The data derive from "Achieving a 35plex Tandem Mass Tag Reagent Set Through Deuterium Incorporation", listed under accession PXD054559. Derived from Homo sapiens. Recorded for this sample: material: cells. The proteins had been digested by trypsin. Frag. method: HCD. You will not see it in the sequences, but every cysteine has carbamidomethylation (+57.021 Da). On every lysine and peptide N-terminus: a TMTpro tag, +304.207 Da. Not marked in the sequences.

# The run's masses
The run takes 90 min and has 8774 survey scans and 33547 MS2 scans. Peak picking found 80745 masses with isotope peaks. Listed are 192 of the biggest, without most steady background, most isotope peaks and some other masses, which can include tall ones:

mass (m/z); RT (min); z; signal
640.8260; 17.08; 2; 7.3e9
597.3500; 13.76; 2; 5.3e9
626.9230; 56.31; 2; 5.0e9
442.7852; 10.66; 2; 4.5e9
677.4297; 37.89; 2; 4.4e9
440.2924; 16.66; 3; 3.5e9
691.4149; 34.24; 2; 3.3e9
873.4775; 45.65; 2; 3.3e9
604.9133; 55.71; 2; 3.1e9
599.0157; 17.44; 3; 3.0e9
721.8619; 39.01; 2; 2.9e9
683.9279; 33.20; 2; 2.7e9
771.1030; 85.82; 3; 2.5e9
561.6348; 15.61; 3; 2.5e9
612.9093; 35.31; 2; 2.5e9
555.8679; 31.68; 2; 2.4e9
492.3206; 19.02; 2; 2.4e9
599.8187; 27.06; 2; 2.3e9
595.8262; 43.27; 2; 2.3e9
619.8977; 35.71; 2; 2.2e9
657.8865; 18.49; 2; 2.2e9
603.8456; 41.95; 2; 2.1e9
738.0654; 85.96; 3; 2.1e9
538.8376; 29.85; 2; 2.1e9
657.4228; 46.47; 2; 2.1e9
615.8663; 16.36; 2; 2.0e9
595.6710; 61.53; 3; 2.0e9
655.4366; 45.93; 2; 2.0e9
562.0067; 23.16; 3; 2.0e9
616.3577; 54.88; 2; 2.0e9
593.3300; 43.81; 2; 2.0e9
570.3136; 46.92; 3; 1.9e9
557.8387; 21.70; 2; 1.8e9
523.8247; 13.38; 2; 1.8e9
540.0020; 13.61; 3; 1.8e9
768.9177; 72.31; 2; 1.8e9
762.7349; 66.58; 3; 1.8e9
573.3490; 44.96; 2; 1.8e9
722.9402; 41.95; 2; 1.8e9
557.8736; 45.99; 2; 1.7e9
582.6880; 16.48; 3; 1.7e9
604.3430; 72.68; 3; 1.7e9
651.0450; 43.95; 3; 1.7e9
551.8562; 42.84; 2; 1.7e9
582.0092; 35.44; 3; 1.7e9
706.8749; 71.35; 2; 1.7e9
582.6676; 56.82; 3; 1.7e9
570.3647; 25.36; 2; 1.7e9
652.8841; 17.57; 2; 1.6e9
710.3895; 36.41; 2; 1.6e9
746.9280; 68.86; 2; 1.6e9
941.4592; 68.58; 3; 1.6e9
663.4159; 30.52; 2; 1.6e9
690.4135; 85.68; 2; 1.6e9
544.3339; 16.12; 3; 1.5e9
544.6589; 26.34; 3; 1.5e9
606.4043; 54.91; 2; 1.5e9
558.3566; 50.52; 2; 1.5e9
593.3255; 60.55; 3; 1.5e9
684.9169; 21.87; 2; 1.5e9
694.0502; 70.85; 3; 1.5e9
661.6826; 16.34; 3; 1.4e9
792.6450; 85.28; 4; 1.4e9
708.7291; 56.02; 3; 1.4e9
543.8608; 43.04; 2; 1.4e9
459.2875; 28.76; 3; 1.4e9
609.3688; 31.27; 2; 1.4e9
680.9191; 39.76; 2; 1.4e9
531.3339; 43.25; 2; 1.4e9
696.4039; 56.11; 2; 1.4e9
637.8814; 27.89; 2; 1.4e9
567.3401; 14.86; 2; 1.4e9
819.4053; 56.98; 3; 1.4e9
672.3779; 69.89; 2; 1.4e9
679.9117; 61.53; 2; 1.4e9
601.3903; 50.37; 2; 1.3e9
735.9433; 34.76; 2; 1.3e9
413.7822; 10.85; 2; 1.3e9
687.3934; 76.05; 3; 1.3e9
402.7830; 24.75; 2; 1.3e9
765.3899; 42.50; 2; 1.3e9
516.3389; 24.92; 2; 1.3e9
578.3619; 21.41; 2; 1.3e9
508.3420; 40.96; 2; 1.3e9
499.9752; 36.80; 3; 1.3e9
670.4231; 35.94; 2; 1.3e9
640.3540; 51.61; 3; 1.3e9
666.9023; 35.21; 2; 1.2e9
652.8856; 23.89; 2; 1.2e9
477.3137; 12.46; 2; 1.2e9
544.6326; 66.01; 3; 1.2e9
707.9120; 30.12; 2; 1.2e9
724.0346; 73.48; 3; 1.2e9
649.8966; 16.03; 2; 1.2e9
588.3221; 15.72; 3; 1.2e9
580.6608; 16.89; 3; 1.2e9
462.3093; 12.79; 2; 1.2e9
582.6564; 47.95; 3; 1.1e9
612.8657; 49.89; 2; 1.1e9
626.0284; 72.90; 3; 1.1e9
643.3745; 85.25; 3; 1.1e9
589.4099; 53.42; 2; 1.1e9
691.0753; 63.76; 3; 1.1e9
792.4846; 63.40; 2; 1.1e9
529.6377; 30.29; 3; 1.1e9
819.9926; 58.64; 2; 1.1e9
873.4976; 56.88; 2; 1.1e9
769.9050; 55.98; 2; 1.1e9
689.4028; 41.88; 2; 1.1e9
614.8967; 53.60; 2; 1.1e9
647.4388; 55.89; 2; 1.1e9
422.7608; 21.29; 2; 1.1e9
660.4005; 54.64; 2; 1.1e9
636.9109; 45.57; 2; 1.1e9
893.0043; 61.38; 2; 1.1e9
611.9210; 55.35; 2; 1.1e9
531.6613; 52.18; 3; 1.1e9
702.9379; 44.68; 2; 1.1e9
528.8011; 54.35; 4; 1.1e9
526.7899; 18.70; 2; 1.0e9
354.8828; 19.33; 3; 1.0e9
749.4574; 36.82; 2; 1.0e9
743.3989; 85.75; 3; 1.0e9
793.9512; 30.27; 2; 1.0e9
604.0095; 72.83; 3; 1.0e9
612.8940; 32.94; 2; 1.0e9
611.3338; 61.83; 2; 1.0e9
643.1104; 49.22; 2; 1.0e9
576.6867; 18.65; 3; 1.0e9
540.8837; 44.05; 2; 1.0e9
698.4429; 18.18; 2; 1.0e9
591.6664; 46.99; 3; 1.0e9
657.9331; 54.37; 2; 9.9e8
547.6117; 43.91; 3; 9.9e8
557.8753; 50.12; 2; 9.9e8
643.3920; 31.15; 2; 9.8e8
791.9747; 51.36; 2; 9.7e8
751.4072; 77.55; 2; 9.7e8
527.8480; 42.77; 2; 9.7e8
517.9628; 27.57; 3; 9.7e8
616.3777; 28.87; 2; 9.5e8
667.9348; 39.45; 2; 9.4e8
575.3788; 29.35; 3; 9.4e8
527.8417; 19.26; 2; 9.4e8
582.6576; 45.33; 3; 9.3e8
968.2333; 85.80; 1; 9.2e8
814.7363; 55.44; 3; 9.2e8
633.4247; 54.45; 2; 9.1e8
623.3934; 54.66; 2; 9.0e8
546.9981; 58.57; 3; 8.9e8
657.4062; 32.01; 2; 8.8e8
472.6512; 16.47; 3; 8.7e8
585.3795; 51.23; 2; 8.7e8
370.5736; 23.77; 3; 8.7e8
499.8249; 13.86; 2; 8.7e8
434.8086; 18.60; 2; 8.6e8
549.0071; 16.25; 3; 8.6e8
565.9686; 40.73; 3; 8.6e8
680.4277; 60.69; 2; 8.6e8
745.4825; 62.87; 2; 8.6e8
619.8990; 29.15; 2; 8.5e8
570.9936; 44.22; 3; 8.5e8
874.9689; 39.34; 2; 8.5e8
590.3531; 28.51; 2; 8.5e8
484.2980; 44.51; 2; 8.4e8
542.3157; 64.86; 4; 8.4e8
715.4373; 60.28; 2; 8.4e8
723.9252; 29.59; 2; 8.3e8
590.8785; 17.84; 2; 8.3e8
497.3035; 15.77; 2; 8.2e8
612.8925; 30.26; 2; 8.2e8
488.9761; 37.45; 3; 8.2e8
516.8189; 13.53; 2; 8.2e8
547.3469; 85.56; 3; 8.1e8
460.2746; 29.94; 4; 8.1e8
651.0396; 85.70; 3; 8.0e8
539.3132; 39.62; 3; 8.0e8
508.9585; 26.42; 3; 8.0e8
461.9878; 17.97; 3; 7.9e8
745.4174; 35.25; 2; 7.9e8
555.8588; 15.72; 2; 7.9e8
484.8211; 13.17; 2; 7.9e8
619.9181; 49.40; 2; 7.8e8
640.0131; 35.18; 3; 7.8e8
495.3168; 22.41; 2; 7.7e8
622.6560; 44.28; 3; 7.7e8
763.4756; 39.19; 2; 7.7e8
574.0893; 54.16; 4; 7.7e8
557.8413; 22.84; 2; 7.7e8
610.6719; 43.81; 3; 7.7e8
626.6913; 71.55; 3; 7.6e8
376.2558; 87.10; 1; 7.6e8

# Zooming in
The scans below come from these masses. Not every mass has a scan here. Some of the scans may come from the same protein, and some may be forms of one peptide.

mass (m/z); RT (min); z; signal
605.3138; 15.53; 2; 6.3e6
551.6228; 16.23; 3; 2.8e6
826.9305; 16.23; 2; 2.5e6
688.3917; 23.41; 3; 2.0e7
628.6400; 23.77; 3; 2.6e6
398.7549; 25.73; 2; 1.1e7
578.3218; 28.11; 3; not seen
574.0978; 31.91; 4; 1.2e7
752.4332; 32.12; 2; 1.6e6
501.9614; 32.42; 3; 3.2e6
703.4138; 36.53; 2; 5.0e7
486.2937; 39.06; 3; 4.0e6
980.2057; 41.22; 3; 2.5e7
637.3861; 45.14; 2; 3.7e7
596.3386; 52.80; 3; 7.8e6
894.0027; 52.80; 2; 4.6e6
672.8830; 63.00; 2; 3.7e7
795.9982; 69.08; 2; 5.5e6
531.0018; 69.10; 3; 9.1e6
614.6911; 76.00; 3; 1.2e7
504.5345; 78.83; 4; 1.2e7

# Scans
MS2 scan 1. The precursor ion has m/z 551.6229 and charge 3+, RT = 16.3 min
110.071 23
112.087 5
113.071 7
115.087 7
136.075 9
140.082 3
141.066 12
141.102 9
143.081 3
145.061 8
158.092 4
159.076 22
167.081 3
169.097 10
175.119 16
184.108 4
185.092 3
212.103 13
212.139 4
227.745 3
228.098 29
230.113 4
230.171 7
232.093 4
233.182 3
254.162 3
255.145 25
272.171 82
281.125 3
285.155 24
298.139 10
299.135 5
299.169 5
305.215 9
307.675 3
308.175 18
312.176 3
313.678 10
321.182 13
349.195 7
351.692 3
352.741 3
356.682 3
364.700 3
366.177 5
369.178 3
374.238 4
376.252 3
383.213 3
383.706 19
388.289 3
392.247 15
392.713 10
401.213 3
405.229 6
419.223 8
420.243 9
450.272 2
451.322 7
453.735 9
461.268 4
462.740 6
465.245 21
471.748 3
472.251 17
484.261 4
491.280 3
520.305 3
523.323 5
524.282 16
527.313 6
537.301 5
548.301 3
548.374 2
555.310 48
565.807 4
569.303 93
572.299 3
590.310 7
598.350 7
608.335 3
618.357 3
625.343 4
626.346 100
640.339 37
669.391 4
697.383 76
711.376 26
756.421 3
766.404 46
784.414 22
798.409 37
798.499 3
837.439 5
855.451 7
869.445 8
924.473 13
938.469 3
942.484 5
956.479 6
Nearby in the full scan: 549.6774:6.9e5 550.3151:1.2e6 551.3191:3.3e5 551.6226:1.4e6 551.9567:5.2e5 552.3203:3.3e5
Possible sequences:
1) SYAASASAAPAEPR, probability 0.99
Explained peaks: {"175.119": "y1", "272.171": "y2", "401.213": "y3", "472.251": "y4", "569.303": "y5", "285.155": "y5++", "640.339": "y6", "711.376": "y7", "798.409": "y8", "869.445": "y9", "956.479": "y10", "392.247": "b1", "555.310": "b2", "626.346": "b3", "697.383": "b4", "784.414": "b5", "855.451": "b6", "942.484": "b7", "158.092": "y1-NH3", "254.162": "y2-H2O", "255.145": "y2-NH3", "938.469": "y10-H2O", "537.301": "b2-H2O", "608.335": "b3-H2O", "766.404": "b5-H2O", "837.439": "b6-H2O", "924.473": "b7-H2O", "527.313": "a2", "598.350": "a3", "669.391": "a4", "756.421": "a5", "115.087": "int AA-CO", "141.066": "int AS-H2O", "141.102": "int AP-CO", "143.081": "int AA", "159.076": "int AS", "169.097": "int AP", "212.103": "int AAS-H2O", "230.113": "int AAS", "298.139": "int PAE", "369.178": "int APAE", "112.087": "imm R-NH3", "136.075": "imm Y", "305.215": "whole tag"}

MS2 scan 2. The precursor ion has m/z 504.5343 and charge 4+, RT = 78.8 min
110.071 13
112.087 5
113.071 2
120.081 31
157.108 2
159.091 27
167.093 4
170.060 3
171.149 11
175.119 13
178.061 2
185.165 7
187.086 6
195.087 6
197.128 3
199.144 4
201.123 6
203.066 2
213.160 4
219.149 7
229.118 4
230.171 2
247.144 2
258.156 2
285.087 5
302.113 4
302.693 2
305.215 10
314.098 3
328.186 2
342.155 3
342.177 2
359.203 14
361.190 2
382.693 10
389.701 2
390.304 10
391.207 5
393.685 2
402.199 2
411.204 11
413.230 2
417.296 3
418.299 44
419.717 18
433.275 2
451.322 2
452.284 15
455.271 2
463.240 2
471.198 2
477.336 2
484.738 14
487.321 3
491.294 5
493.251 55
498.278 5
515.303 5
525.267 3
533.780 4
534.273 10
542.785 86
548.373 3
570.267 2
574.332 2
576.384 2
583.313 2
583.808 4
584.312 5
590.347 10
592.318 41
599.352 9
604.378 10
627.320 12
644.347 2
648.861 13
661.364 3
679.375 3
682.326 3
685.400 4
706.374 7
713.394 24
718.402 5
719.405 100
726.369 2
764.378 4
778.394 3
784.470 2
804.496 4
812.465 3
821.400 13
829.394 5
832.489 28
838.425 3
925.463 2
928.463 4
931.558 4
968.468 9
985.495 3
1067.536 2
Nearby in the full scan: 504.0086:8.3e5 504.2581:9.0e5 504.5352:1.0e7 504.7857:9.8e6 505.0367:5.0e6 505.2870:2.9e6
Possible sequences:
1) LWDLVVFGHERPSR, probability 0.99
Explained peaks: {"175.119": "y1", "359.203": "y3", "515.303": "y4", "258.156": "y4++", "644.347": "y5", "391.207": "y6++", "838.425": "y7", "419.717": "y7++", "985.495": "y8", "493.251": "y8++", "542.785": "y9++", "592.318": "y10++", "648.861": "y11++", "706.374": "y12++", "418.299": "b1", "604.378": "b2", "719.405": "b3", "832.489": "b4", "931.558": "b5", "157.108": "y1-H2O", "342.177": "y3-NH3", "498.278": "y4-NH3", "627.320": "y5-NH3", "764.378": "y6-NH3", "382.693": "y6-NH3++", "821.400": "y7-NH3", "411.204": "y7-NH3++", "968.468": "y8-NH3", "484.738": "y8-NH3++", "1067.536": "y9-NH3", "533.780": "y9-H2O++", "534.273": "y9-NH3++", "583.313": "y10-H2O++", "583.808": "y10-NH3++", "390.304": "a1", "576.384": "a2", "804.496": "a4", "167.093": "int GH-CO", "171.149": "int VV-CO", "185.165": "int LV-CO", "195.087": "int GH", "199.144": "int VV", "201.123": "int DL-CO", "213.160": "int LV", "219.149": "int VF-CO", "229.118": "int DL", "247.144": "int VF", "302.113": "int WD", "328.186": "int DLV", "342.155": "int FGH", "471.198": "int FGHE", "110.071": "imm H", "112.087": "imm R-NH3", "120.081": "imm F", "159.091": "imm W", "305.215": "whole tag", "584.312": "y10-NH3++ M+1"}

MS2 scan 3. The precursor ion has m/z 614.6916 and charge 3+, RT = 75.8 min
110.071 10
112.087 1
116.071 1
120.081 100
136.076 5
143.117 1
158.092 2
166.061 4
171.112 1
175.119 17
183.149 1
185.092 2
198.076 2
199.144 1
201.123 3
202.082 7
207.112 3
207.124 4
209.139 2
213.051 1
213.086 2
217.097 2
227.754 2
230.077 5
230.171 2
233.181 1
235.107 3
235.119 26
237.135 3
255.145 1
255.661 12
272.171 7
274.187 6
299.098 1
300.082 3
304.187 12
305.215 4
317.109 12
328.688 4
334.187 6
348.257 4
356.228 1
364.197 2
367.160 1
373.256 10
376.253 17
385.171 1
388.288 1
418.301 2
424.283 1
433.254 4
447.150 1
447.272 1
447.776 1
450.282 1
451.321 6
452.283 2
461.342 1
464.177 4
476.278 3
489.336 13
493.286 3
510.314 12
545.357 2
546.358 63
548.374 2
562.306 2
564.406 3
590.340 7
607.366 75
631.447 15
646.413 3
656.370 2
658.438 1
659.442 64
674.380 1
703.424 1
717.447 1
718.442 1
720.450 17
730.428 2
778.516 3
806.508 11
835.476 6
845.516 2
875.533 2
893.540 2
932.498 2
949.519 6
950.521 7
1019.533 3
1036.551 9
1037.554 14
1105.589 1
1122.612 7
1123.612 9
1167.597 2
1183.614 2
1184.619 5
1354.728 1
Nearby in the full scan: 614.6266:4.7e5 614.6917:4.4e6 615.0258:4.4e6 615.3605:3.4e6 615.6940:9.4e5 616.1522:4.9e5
Possible sequences:
1) ALGLFSNDIPHVVR, probability 0.99
Explained peaks: {"175.119": "y1", "274.187": "y2", "373.256": "y3", "510.314": "y4", "255.661": "y4++", "607.366": "y5", "304.187": "y5++", "720.450": "y6", "835.476": "y7", "949.519": "y8", "1036.551": "y9", "1183.614": "y10", "376.253": "b1", "489.336": "b2", "546.358": "b3", "659.442": "b4", "806.508": "b5", "893.540": "b6", "1122.612": "b8", "158.092": "y1-NH3", "356.228": "y3-NH3", "493.286": "y4-NH3", "590.340": "y5-NH3", "703.424": "y6-NH3", "932.498": "y8-NH3", "1019.533": "y9-NH3", "875.533": "b6-H2O", "1105.589": "b8-NH3", "348.257": "a1", "461.342": "a2", "631.447": "a4", "778.516": "a5", "143.117": "int LG-CO", "171.112": "int LG", "199.144": "int VV", "202.082": "int SN", "207.112": "int FS-CO", "207.124": "int PH-CO", "209.139": "int HV-CO", "217.097": "int FS-H2O", "230.077": "int ND", "235.107": "int FS", "235.119": "int PH", "237.135": "int HV", "299.098": "int SND-H2O", "317.109": "int SND", "334.187": "int PHV", "433.254": "int PHVV", "447.272": "int IPHV", "464.177": "int FSND", "110.071": "imm H", "112.087": "imm R-NH3", "120.081": "imm F", "305.215": "whole tag", "1123.612": "b8 M+1"}

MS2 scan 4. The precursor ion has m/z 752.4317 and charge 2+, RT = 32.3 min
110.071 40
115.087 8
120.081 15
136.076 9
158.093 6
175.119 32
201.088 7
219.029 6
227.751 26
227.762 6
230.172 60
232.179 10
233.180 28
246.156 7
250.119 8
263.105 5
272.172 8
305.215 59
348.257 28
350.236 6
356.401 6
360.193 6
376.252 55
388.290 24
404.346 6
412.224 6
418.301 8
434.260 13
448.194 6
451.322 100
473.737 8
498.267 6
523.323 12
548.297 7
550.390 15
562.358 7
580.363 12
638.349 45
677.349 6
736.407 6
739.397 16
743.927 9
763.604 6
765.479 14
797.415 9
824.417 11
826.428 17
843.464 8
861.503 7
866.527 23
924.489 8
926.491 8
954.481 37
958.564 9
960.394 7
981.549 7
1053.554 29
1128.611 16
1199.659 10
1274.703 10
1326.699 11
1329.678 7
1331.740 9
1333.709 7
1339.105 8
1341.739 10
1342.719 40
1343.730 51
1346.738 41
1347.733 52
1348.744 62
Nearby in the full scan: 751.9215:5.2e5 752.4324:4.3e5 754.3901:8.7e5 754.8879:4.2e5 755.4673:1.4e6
Possible sequences:
1) AFDTSQVK, probability 0.90
Explained peaks: {"451.322": "y1", "550.390": "y2", "765.479": "y4", "866.527": "y5", "981.549": "y6", "1128.611": "y7", "376.252": "b1", "523.323": "b2", "638.349": "b3", "739.397": "b4", "826.428": "b5", "954.481": "b6", "1053.554": "b7", "348.257": "a1", "926.491": "a6", "743.927": "precursor-NH3++", "120.081": "imm F", "305.215": "whole tag"}

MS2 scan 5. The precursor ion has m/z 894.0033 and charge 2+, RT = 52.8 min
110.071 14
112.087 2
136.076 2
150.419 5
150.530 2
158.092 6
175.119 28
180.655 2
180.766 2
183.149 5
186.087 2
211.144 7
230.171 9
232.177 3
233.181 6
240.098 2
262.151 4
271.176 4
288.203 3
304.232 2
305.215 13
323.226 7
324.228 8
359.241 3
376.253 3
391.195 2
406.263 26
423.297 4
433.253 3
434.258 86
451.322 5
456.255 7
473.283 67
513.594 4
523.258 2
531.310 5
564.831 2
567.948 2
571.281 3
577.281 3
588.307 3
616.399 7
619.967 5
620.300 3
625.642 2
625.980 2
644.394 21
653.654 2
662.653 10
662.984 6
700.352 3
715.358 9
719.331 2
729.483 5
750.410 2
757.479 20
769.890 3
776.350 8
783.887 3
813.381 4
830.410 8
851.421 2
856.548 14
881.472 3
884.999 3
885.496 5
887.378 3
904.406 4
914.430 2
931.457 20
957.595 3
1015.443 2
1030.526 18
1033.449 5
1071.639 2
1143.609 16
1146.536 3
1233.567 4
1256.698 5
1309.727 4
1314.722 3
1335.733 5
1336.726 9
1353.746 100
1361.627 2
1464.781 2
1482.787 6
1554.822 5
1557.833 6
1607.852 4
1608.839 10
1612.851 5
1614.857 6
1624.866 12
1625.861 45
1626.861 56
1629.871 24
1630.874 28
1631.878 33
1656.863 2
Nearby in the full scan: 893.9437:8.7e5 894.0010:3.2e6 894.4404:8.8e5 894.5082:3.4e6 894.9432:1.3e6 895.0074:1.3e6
Possible sequences:
1) EPLLVTNGADNALR, probability 0.99
Explained peaks: {"175.119": "y1", "288.203": "y2", "359.241": "y3", "473.283": "y4", "588.307": "y5", "830.410": "y8", "931.457": "y9", "1030.526": "y10", "1143.609": "y11", "1256.698": "y12", "1353.746": "y13", "434.258": "b1", "531.310": "b2", "644.394": "b3", "757.479": "b4", "856.548": "b5", "957.595": "b6", "1071.639": "b7", "1314.722": "b10", "158.092": "y1-NH3", "271.176": "y2-NH3", "456.255": "y4-NH3", "571.281": "y5-NH3", "813.381": "y8-NH3", "914.430": "y9-NH3", "1335.733": "y13-H2O", "1336.726": "y13-NH3", "1482.787": "b12-NH3", "406.263": "a1", "616.399": "a3", "729.483": "a4", "884.999": "precursor-H2O++", "885.496": "precursor-NH3++", "183.149": "int PL-CO", "186.087": "int NA", "211.144": "int PL", "324.228": "int PLL", "423.297": "int PLLV", "112.087": "imm R-NH3", "305.215": "whole tag"}

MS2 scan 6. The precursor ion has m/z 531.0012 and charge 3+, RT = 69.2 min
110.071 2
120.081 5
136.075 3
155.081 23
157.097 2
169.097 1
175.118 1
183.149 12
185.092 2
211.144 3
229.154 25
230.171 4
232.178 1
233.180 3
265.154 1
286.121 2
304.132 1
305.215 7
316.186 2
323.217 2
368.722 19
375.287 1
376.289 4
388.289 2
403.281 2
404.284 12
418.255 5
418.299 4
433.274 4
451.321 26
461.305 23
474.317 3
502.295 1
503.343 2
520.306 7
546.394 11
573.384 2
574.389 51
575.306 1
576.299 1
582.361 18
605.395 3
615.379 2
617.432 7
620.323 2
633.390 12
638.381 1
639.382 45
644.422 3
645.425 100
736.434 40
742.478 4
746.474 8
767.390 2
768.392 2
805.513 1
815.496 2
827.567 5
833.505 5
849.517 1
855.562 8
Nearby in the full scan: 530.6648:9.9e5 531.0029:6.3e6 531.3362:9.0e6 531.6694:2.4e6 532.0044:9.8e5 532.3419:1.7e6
Possible sequences:
1) VGLAPLPGMK, probability 0.99
Explained peaks: {"451.321": "y1", "582.361": "y2", "639.382": "y3", "736.434": "y4", "368.722": "y4++", "849.517": "y5", "404.284": "b1", "461.305": "b2", "574.389": "b3", "645.425": "b4", "742.478": "b5", "855.562": "b6", "376.289": "a1", "546.394": "a3", "617.432": "a4", "827.567": "a6", "155.081": "int PG", "169.097": "int AP", "183.149": "int PL-CO", "211.144": "int PL", "286.121": "int PGM", "305.215": "whole tag"}

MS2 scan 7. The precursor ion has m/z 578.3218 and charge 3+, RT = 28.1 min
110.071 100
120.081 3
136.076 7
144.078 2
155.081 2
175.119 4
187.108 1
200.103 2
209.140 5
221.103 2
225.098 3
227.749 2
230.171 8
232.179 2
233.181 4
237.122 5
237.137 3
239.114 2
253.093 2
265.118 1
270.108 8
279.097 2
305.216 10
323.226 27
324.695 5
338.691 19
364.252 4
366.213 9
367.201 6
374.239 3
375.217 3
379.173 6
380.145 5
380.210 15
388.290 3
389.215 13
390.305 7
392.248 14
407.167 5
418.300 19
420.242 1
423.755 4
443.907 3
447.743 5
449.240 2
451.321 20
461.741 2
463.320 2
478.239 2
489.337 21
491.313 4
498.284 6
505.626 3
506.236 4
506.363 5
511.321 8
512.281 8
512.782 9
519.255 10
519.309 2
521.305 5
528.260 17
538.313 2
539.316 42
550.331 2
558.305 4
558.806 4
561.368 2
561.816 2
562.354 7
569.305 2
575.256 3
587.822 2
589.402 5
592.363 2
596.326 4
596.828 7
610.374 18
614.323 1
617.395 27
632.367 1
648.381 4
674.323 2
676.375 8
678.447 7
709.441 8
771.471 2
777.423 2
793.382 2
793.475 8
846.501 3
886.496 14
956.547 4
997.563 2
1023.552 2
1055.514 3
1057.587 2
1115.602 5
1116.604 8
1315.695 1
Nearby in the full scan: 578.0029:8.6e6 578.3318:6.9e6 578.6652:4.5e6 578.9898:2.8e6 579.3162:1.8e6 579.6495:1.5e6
Possible sequences:
1) SFHTYDVQK, probability 0.99
Explained peaks: {"451.321": "y1", "678.447": "y3", "793.475": "y4", "956.547": "y5", "1057.587": "y6", "392.248": "b1", "539.316": "b2", "676.375": "b3", "338.691": "b3++", "777.423": "b4", "389.215": "b4++", "1055.514": "b6", "528.260": "b6++", "561.368": "y2-H2O", "562.354": "y2-NH3", "521.305": "b2-H2O", "380.210": "b4-H2O++", "461.741": "b5-H2O++", "519.255": "b6-H2O++", "364.252": "a1", "511.321": "a2", "648.381": "a3", "221.103": "int HT-H2O", "237.122": "int TY-CO", "239.114": "int HT", "265.118": "int TY", "279.097": "int YD", "380.145": "int TYD", "110.071": "imm H", "120.081": "imm F", "136.076": "imm Y", "305.216": "whole tag"}

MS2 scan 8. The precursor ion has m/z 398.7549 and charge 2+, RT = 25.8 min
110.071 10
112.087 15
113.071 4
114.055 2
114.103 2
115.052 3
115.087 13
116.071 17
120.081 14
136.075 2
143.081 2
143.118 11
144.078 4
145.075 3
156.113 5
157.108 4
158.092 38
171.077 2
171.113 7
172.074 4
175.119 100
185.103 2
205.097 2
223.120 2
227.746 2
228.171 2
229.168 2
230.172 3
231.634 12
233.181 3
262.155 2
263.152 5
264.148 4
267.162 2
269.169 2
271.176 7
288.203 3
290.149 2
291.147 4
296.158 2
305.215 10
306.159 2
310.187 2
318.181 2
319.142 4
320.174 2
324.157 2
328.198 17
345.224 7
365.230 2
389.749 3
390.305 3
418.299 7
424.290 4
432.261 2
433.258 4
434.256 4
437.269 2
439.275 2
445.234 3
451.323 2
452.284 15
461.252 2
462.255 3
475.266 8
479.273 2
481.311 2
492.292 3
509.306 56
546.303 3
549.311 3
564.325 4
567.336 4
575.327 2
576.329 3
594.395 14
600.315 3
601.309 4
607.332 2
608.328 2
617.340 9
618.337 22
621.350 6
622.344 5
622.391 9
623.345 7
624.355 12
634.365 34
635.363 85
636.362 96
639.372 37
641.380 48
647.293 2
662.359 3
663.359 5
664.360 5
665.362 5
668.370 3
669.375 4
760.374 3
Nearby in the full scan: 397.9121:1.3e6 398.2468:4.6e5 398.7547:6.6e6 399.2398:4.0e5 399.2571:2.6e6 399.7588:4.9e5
Possible sequences: no reliable match

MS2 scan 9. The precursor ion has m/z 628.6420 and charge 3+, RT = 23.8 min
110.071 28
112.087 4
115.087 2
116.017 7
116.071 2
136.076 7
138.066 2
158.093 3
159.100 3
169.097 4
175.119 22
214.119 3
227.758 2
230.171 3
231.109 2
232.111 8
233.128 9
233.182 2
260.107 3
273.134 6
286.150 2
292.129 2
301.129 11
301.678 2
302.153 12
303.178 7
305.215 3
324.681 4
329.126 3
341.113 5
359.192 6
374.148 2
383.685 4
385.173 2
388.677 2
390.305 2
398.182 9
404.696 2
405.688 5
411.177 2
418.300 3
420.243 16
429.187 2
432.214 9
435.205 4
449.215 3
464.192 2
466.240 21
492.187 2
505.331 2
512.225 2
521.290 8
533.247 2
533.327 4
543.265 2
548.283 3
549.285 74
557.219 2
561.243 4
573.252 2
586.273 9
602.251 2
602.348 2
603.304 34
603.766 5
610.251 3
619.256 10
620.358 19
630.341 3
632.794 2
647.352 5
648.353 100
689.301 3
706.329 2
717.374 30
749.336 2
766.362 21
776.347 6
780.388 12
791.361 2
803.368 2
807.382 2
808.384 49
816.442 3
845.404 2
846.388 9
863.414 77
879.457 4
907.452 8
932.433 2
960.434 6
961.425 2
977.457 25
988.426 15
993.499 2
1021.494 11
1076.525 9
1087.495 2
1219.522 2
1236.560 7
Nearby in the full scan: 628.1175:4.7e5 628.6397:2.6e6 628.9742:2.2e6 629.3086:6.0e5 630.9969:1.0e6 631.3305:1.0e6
Possible sequences:
1) DEVCVNPYHYQR, probability 0.99
Explained peaks: {"175.119": "y1", "303.178": "y2", "466.240": "y3", "603.304": "y4", "302.153": "y4++", "766.362": "y5", "383.685": "y5++", "863.414": "y6", "432.214": "y6++", "977.457": "y7", "1076.525": "y8", "1236.560": "y9", "420.243": "b1", "549.285": "b2", "648.353": "b3", "808.384": "b4", "907.452": "b5", "1021.494": "b6", "158.093": "y1-NH3", "286.150": "y2-NH3", "449.215": "y3-NH3", "586.273": "y4-NH3", "749.336": "y5-NH3", "846.388": "y6-NH3", "960.434": "y7-NH3", "1219.522": "y9-NH3", "630.341": "b3-H2O", "521.290": "a2", "620.358": "a3", "780.388": "a4", "879.457": "a5", "993.499": "a6", "214.119": "int VN", "232.111": "int VC-CO", "260.107": "int VC", "273.134": "int YH-CO", "292.129": "int YQ", "301.129": "int YH", "374.148": "int CVN", "398.182": "int PYH", "429.187": "int HYQ", "464.192": "int YHY", "512.225": "int NPYH", "561.243": "int PYHY", "689.301": "int PYHYQ", "110.071": "imm H", "112.087": "imm R-NH3", "136.076": "imm Y", "305.215": "whole tag"}

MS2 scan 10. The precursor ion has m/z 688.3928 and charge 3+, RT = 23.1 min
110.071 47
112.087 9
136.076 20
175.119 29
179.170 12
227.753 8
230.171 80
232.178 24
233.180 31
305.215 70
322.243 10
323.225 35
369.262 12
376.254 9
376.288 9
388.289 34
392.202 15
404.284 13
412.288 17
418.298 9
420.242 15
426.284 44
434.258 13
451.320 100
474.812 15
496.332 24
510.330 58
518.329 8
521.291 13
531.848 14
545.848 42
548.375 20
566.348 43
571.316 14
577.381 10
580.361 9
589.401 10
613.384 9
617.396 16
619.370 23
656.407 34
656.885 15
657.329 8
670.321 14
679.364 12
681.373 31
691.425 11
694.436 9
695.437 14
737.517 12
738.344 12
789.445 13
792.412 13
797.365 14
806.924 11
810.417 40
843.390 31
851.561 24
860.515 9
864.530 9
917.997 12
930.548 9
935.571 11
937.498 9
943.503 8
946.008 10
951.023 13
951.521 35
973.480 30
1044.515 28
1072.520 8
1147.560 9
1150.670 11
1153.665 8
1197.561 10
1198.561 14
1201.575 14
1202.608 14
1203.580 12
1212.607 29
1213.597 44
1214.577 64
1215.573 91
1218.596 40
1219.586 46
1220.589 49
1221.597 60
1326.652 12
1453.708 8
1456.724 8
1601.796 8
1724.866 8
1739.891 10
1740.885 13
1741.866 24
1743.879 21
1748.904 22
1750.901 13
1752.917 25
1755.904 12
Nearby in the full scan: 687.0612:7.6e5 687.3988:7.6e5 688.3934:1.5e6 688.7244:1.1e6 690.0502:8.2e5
Possible sequences:
1) KNPAAYEN[Deamidated]DK, probability 0.99
Explained peaks: {"451.320": "y1", "566.348": "y2", "681.373": "y3", "810.417": "y4", "973.480": "y5", "1044.515": "y6", "1212.607": "y8", "1326.652": "y9", "737.517": "b1", "369.262": "b1++", "851.561": "b2", "426.284": "b2++", "474.812": "b3++", "510.330": "b4++", "545.848": "b5++", "806.924": "b9++", "792.412": "y4-H2O", "136.076": "imm Y", "305.215": "whole tag"}

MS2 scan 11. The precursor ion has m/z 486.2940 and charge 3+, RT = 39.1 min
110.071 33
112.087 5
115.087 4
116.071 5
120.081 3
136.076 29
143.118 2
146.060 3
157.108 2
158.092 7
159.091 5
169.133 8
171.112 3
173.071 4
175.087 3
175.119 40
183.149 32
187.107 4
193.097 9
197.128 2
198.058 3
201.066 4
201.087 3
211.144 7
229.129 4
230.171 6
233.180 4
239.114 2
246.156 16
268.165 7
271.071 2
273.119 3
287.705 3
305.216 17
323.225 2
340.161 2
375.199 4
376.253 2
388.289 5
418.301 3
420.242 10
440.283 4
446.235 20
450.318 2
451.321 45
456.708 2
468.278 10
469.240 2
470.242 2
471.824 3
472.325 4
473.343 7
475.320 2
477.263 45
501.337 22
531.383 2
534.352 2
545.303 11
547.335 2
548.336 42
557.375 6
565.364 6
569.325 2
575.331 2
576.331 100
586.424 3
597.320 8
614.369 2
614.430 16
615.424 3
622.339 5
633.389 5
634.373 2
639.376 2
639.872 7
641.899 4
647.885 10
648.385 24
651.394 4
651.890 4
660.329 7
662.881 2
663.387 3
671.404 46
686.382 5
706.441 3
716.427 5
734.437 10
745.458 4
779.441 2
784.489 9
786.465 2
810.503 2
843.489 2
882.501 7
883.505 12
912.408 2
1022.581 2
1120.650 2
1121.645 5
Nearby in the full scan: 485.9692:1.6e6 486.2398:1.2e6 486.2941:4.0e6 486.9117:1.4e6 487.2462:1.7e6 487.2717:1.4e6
Possible sequences:
1) DGVPIGYK, probability 0.99
Explained peaks: {"451.321": "y1", "671.404": "y3", "784.489": "y4", "420.242": "b1", "477.263": "b2", "576.331": "b3", "786.465": "b5", "843.489": "b6", "548.336": "a3", "268.165": "int PIG", "136.076": "imm Y", "305.216": "whole tag"}

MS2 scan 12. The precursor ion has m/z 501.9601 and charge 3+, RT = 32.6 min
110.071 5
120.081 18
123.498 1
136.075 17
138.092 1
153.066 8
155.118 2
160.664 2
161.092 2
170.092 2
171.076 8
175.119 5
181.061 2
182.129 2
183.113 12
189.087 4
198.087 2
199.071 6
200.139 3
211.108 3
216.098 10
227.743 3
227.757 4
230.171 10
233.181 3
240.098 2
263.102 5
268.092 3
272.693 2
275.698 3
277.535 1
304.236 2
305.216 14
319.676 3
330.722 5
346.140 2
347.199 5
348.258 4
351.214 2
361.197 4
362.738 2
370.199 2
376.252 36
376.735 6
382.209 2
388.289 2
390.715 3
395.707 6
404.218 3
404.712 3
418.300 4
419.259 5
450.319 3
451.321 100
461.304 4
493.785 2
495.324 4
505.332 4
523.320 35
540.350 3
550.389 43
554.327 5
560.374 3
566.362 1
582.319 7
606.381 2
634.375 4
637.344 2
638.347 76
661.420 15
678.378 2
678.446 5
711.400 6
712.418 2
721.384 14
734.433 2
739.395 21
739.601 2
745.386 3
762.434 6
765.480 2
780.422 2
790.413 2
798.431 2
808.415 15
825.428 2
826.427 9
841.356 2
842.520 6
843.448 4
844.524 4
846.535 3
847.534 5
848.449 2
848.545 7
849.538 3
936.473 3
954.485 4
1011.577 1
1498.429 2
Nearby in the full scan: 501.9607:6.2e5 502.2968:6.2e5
Same neutral mass as scan 4, in a different charge state and at about the same time. The peaks in common include scan 4's b2, b3, b4, b5, b6, y1, y2 and y4.
Possible sequences:
1) AFDTSQVK, probability 0.99
Explained peaks: {"451.321": "y1", "550.389": "y2", "275.698": "y2++", "678.446": "y3", "765.480": "y4", "376.252": "b1", "523.320": "b2", "638.347": "b3", "739.395": "b4", "826.427": "b5", "954.485": "b6", "661.420": "y3-NH3", "721.384": "b4-H2O", "808.415": "b5-H2O", "936.473": "b6-H2O", "348.258": "a1", "495.324": "a2", "711.400": "a4", "798.431": "a5", "161.092": "int TS-CO", "171.076": "int TS-H2O", "189.087": "int TS", "198.087": "int SQ-H2O", "216.098": "int SQ", "263.102": "int FD", "120.081": "imm F", "305.216": "whole tag"}

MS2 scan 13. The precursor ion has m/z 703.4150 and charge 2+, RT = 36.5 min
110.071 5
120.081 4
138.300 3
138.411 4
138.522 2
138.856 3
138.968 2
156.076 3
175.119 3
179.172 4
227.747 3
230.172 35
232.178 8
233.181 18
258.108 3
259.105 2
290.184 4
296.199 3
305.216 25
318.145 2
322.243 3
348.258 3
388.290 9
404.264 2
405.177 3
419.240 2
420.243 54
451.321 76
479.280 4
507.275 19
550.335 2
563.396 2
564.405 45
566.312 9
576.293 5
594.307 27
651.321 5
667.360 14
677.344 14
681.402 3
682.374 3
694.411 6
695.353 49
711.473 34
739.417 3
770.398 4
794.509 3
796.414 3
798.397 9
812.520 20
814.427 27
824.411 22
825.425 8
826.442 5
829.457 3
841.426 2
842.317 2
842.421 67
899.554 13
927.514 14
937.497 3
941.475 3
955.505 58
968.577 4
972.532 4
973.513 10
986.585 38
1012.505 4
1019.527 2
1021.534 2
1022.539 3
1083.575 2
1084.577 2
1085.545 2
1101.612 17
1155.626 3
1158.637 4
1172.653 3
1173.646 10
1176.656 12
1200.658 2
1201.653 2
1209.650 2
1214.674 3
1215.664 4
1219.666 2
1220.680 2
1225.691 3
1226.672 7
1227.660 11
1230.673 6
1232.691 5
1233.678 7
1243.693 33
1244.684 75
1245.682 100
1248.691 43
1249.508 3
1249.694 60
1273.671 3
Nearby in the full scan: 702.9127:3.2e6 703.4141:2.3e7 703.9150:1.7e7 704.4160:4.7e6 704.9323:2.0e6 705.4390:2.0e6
Possible sequences:
1) DSSTFLK, probability 0.99
Explained peaks: {"451.321": "y1", "564.405": "y2", "711.473": "y3", "812.520": "y4", "899.554": "y5", "986.585": "y6", "420.243": "b1", "507.275": "b2", "594.307": "b3", "695.353": "b4", "842.421": "b5", "955.505": "b6", "794.509": "y4-H2O", "968.577": "y6-H2O", "576.293": "b3-H2O", "677.344": "b4-H2O", "824.411": "b5-H2O", "937.497": "b6-H2O", "479.280": "a2", "566.312": "a3", "667.360": "a4", "814.427": "a5", "927.514": "a6", "694.411": "precursor-H2O++", "120.081": "imm F", "305.216": "whole tag"}

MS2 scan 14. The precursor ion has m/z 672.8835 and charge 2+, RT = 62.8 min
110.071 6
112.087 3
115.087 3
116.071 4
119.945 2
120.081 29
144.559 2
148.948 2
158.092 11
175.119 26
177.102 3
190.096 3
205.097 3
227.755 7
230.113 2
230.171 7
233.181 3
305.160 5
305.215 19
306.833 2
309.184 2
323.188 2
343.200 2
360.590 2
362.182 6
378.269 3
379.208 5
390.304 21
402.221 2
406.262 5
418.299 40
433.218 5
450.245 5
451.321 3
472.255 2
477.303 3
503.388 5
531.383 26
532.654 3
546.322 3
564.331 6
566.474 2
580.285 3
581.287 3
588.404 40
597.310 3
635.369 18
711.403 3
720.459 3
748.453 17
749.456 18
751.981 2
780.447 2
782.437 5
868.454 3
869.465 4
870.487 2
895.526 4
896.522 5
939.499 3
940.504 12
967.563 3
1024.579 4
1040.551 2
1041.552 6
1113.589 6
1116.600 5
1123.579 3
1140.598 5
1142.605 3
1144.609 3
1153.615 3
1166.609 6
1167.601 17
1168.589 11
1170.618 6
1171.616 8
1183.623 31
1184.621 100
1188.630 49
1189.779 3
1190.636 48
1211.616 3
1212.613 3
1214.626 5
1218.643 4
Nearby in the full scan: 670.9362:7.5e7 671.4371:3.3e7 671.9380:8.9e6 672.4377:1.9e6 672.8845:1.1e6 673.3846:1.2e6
Possible sequences:
1) TASALFAGFR, probability 0.99
Explained peaks: {"175.119": "y1", "379.208": "y3", "450.245": "y4", "597.310": "y5", "939.499": "y9", "406.262": "b1", "477.303": "b2", "564.331": "b3", "635.369": "b4", "748.453": "b5", "895.526": "b6", "158.092": "y1-NH3", "305.160": "y2-NH3", "362.182": "y3-NH3", "433.218": "y4-NH3", "580.285": "y5-NH3", "546.322": "b3-H2O", "378.269": "a1", "720.459": "a5", "230.113": "int ASA", "343.200": "int ASAL", "112.087": "imm R-NH3", "120.081": "imm F", "305.215": "whole tag", "896.522": "b6 M+1"}

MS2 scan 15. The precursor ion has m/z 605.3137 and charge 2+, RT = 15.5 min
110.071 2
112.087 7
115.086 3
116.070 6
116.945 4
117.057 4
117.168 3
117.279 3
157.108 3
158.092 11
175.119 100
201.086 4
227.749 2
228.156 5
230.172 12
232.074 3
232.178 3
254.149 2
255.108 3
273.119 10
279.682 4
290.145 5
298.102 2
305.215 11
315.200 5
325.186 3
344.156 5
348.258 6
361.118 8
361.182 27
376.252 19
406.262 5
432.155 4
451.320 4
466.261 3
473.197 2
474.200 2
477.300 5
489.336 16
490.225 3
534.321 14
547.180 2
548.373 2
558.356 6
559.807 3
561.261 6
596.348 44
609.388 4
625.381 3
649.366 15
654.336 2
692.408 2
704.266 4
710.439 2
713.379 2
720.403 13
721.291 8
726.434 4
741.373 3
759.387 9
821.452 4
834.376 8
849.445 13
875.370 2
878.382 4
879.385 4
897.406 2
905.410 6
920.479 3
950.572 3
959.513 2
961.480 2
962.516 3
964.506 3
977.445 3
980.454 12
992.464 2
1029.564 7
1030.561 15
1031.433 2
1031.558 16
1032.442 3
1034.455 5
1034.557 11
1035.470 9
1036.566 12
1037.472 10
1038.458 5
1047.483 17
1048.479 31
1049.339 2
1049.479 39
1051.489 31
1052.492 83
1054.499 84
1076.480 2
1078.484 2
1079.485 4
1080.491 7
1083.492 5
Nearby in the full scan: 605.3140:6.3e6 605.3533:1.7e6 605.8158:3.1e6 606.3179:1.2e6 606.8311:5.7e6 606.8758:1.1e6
Possible sequences:
1) ALCAEADR, probability 0.99
Explained peaks: {"175.119": "y1", "290.145": "y2", "361.182": "y3", "490.225": "y4", "561.261": "y5", "721.291": "y6", "834.376": "y7", "376.252": "b1", "489.336": "b2", "649.366": "b3", "720.403": "b4", "849.445": "b5", "920.479": "b6", "157.108": "y1-H2O", "158.092": "y1-NH3", "273.119": "y2-NH3", "344.156": "y3-NH3", "473.197": "y4-NH3", "704.266": "y6-NH3", "348.258": "a1", "692.408": "a4", "821.452": "a5", "361.118": "int CAE", "432.155": "int CAEA", "474.200": "int LCAE", "112.087": "imm R-NH3", "305.215": "whole tag"}

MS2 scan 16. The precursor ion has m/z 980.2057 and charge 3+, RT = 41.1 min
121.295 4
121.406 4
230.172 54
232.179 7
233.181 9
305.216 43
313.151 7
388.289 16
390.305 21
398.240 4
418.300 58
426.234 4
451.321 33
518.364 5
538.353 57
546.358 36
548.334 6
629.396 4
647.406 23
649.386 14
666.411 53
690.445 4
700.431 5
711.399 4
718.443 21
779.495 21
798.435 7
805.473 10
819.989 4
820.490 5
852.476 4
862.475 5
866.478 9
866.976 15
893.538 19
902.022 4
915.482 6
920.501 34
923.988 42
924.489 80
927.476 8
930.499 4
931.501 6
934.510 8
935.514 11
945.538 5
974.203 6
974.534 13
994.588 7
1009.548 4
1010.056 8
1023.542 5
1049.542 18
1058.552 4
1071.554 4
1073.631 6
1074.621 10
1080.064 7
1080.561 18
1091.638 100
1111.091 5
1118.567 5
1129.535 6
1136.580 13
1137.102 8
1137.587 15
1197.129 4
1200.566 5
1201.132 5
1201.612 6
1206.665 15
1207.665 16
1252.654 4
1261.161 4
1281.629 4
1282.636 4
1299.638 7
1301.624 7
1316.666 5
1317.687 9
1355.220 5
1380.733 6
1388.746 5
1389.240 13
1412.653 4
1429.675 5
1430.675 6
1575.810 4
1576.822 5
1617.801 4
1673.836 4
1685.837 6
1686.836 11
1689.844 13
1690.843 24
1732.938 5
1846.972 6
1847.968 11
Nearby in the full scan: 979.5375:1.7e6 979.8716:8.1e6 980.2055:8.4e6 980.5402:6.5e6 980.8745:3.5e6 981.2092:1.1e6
Possible sequences:
1) LQTASDESYKDPTNIQSK selected as M+1, probability 0.70
Explained peaks: {"451.321": "y1", "538.353": "y2", "666.411": "y3", "779.495": "y4", "893.538": "y5", "994.588": "y6", "1091.638": "y7", "1206.665": "y8", "819.989": "y9++", "1009.548": "y12++", "418.300": "b1", "546.358": "b2", "647.406": "b3", "718.443": "b4", "805.473": "b5", "920.501": "b6", "1049.542": "b7", "1136.580": "b8", "1299.638": "b9", "866.478": "b10++", "1846.972": "b11", "923.988": "b11++", "1080.064": "b14++", "649.386": "y3-NH3", "1073.631": "y7-H2O", "1074.621": "y7-NH3", "1058.552": "y13-NH3++", "1137.102": "y15-H2O++", "1137.587": "y15-NH3++", "629.396": "b3-H2O", "700.431": "b4-H2O", "1118.567": "b8-H2O", "1281.629": "b9-H2O", "915.482": "b11-NH3++", "1071.554": "b14-NH3++", "390.305": "a1", "518.364": "a2", "690.445": "a4", "974.203": "precursor-NH3+++", "313.151": "int PTN", "426.234": "int PTNI", "548.334": "int KD", "711.399": "int YKD", "798.435": "int SYKD", "305.216": "whole tag", "820.490": "y9++ M+1", "866.976": "b10++ M+1", "924.489": "b11++ M+1", "974.534": "precursor-NH3+++ M+1", "1010.056": "y12++ M+1", "1080.561": "b14++ M+1", "1207.665": "y8 M+1", "1282.636": "b9-H2O M+1", "1847.968": "b11 M+1"}

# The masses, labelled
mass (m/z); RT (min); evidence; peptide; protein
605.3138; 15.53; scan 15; ALCAEADR; SPTAN1
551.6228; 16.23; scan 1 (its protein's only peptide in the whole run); SYAASASAAPAEPR; HOXA5 (rests on one peptide)
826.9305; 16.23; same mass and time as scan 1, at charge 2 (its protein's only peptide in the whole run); SYAASASAAPAEPR; HOXA5 (rests on one peptide)
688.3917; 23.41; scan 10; KNPAAYEN[Deamidated]DK; UQCRQ
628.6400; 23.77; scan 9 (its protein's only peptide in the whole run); DEVCVNPYHYQR; SMAD3 (or a close relative) (rests on one peptide)
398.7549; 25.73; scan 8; unknown; -
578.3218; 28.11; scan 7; SFHTYDVQK; WDR36
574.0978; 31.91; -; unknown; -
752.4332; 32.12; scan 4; AFDTSQVK; SPTAN1
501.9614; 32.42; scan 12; AFDTSQVK; SPTAN1
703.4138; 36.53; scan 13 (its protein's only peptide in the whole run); DSSTFLK; METTL14 (rests on one peptide)
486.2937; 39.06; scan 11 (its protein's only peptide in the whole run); DGVPIGYK; PPIH (rests on one peptide)
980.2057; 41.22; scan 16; LQTASDESYKDPTNIQSK selected as M+1 (uncertain); SPTAN1, if the peptide is right
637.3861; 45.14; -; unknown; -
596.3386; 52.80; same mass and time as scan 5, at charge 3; EPLLVTNGADNALR; WDR36
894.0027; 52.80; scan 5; EPLLVTNGADNALR; WDR36
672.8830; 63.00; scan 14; TASALFAGFR; WDR36
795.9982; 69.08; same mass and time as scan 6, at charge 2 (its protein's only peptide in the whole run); VGLAPLPGMK; PTPRG (rests on one peptide)
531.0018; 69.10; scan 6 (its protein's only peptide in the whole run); VGLAPLPGMK; PTPRG (rests on one peptide)
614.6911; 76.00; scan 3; ALGLFSNDIPHVVR; WDR36
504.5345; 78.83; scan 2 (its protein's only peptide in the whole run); LWDLVVFGHERPSR; CHTF18 (rests on one peptide)

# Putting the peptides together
- Scans 3, 5, 7 and 14: 4 peptides of WD repeat-containing protein 36 (WDR36, Q8NI36). These scans cover residues 9-32, 49-57 and 289-302 of its 895 residues.
- Scans 4, 12 and 15: 2 peptides of Spectrin alpha chain, non-erythrocytic 1 (SPTAN1, Q13813). These scans cover residues 313-320 and 1729-1736 of its 2472 residues. Scan 16 may belong here too.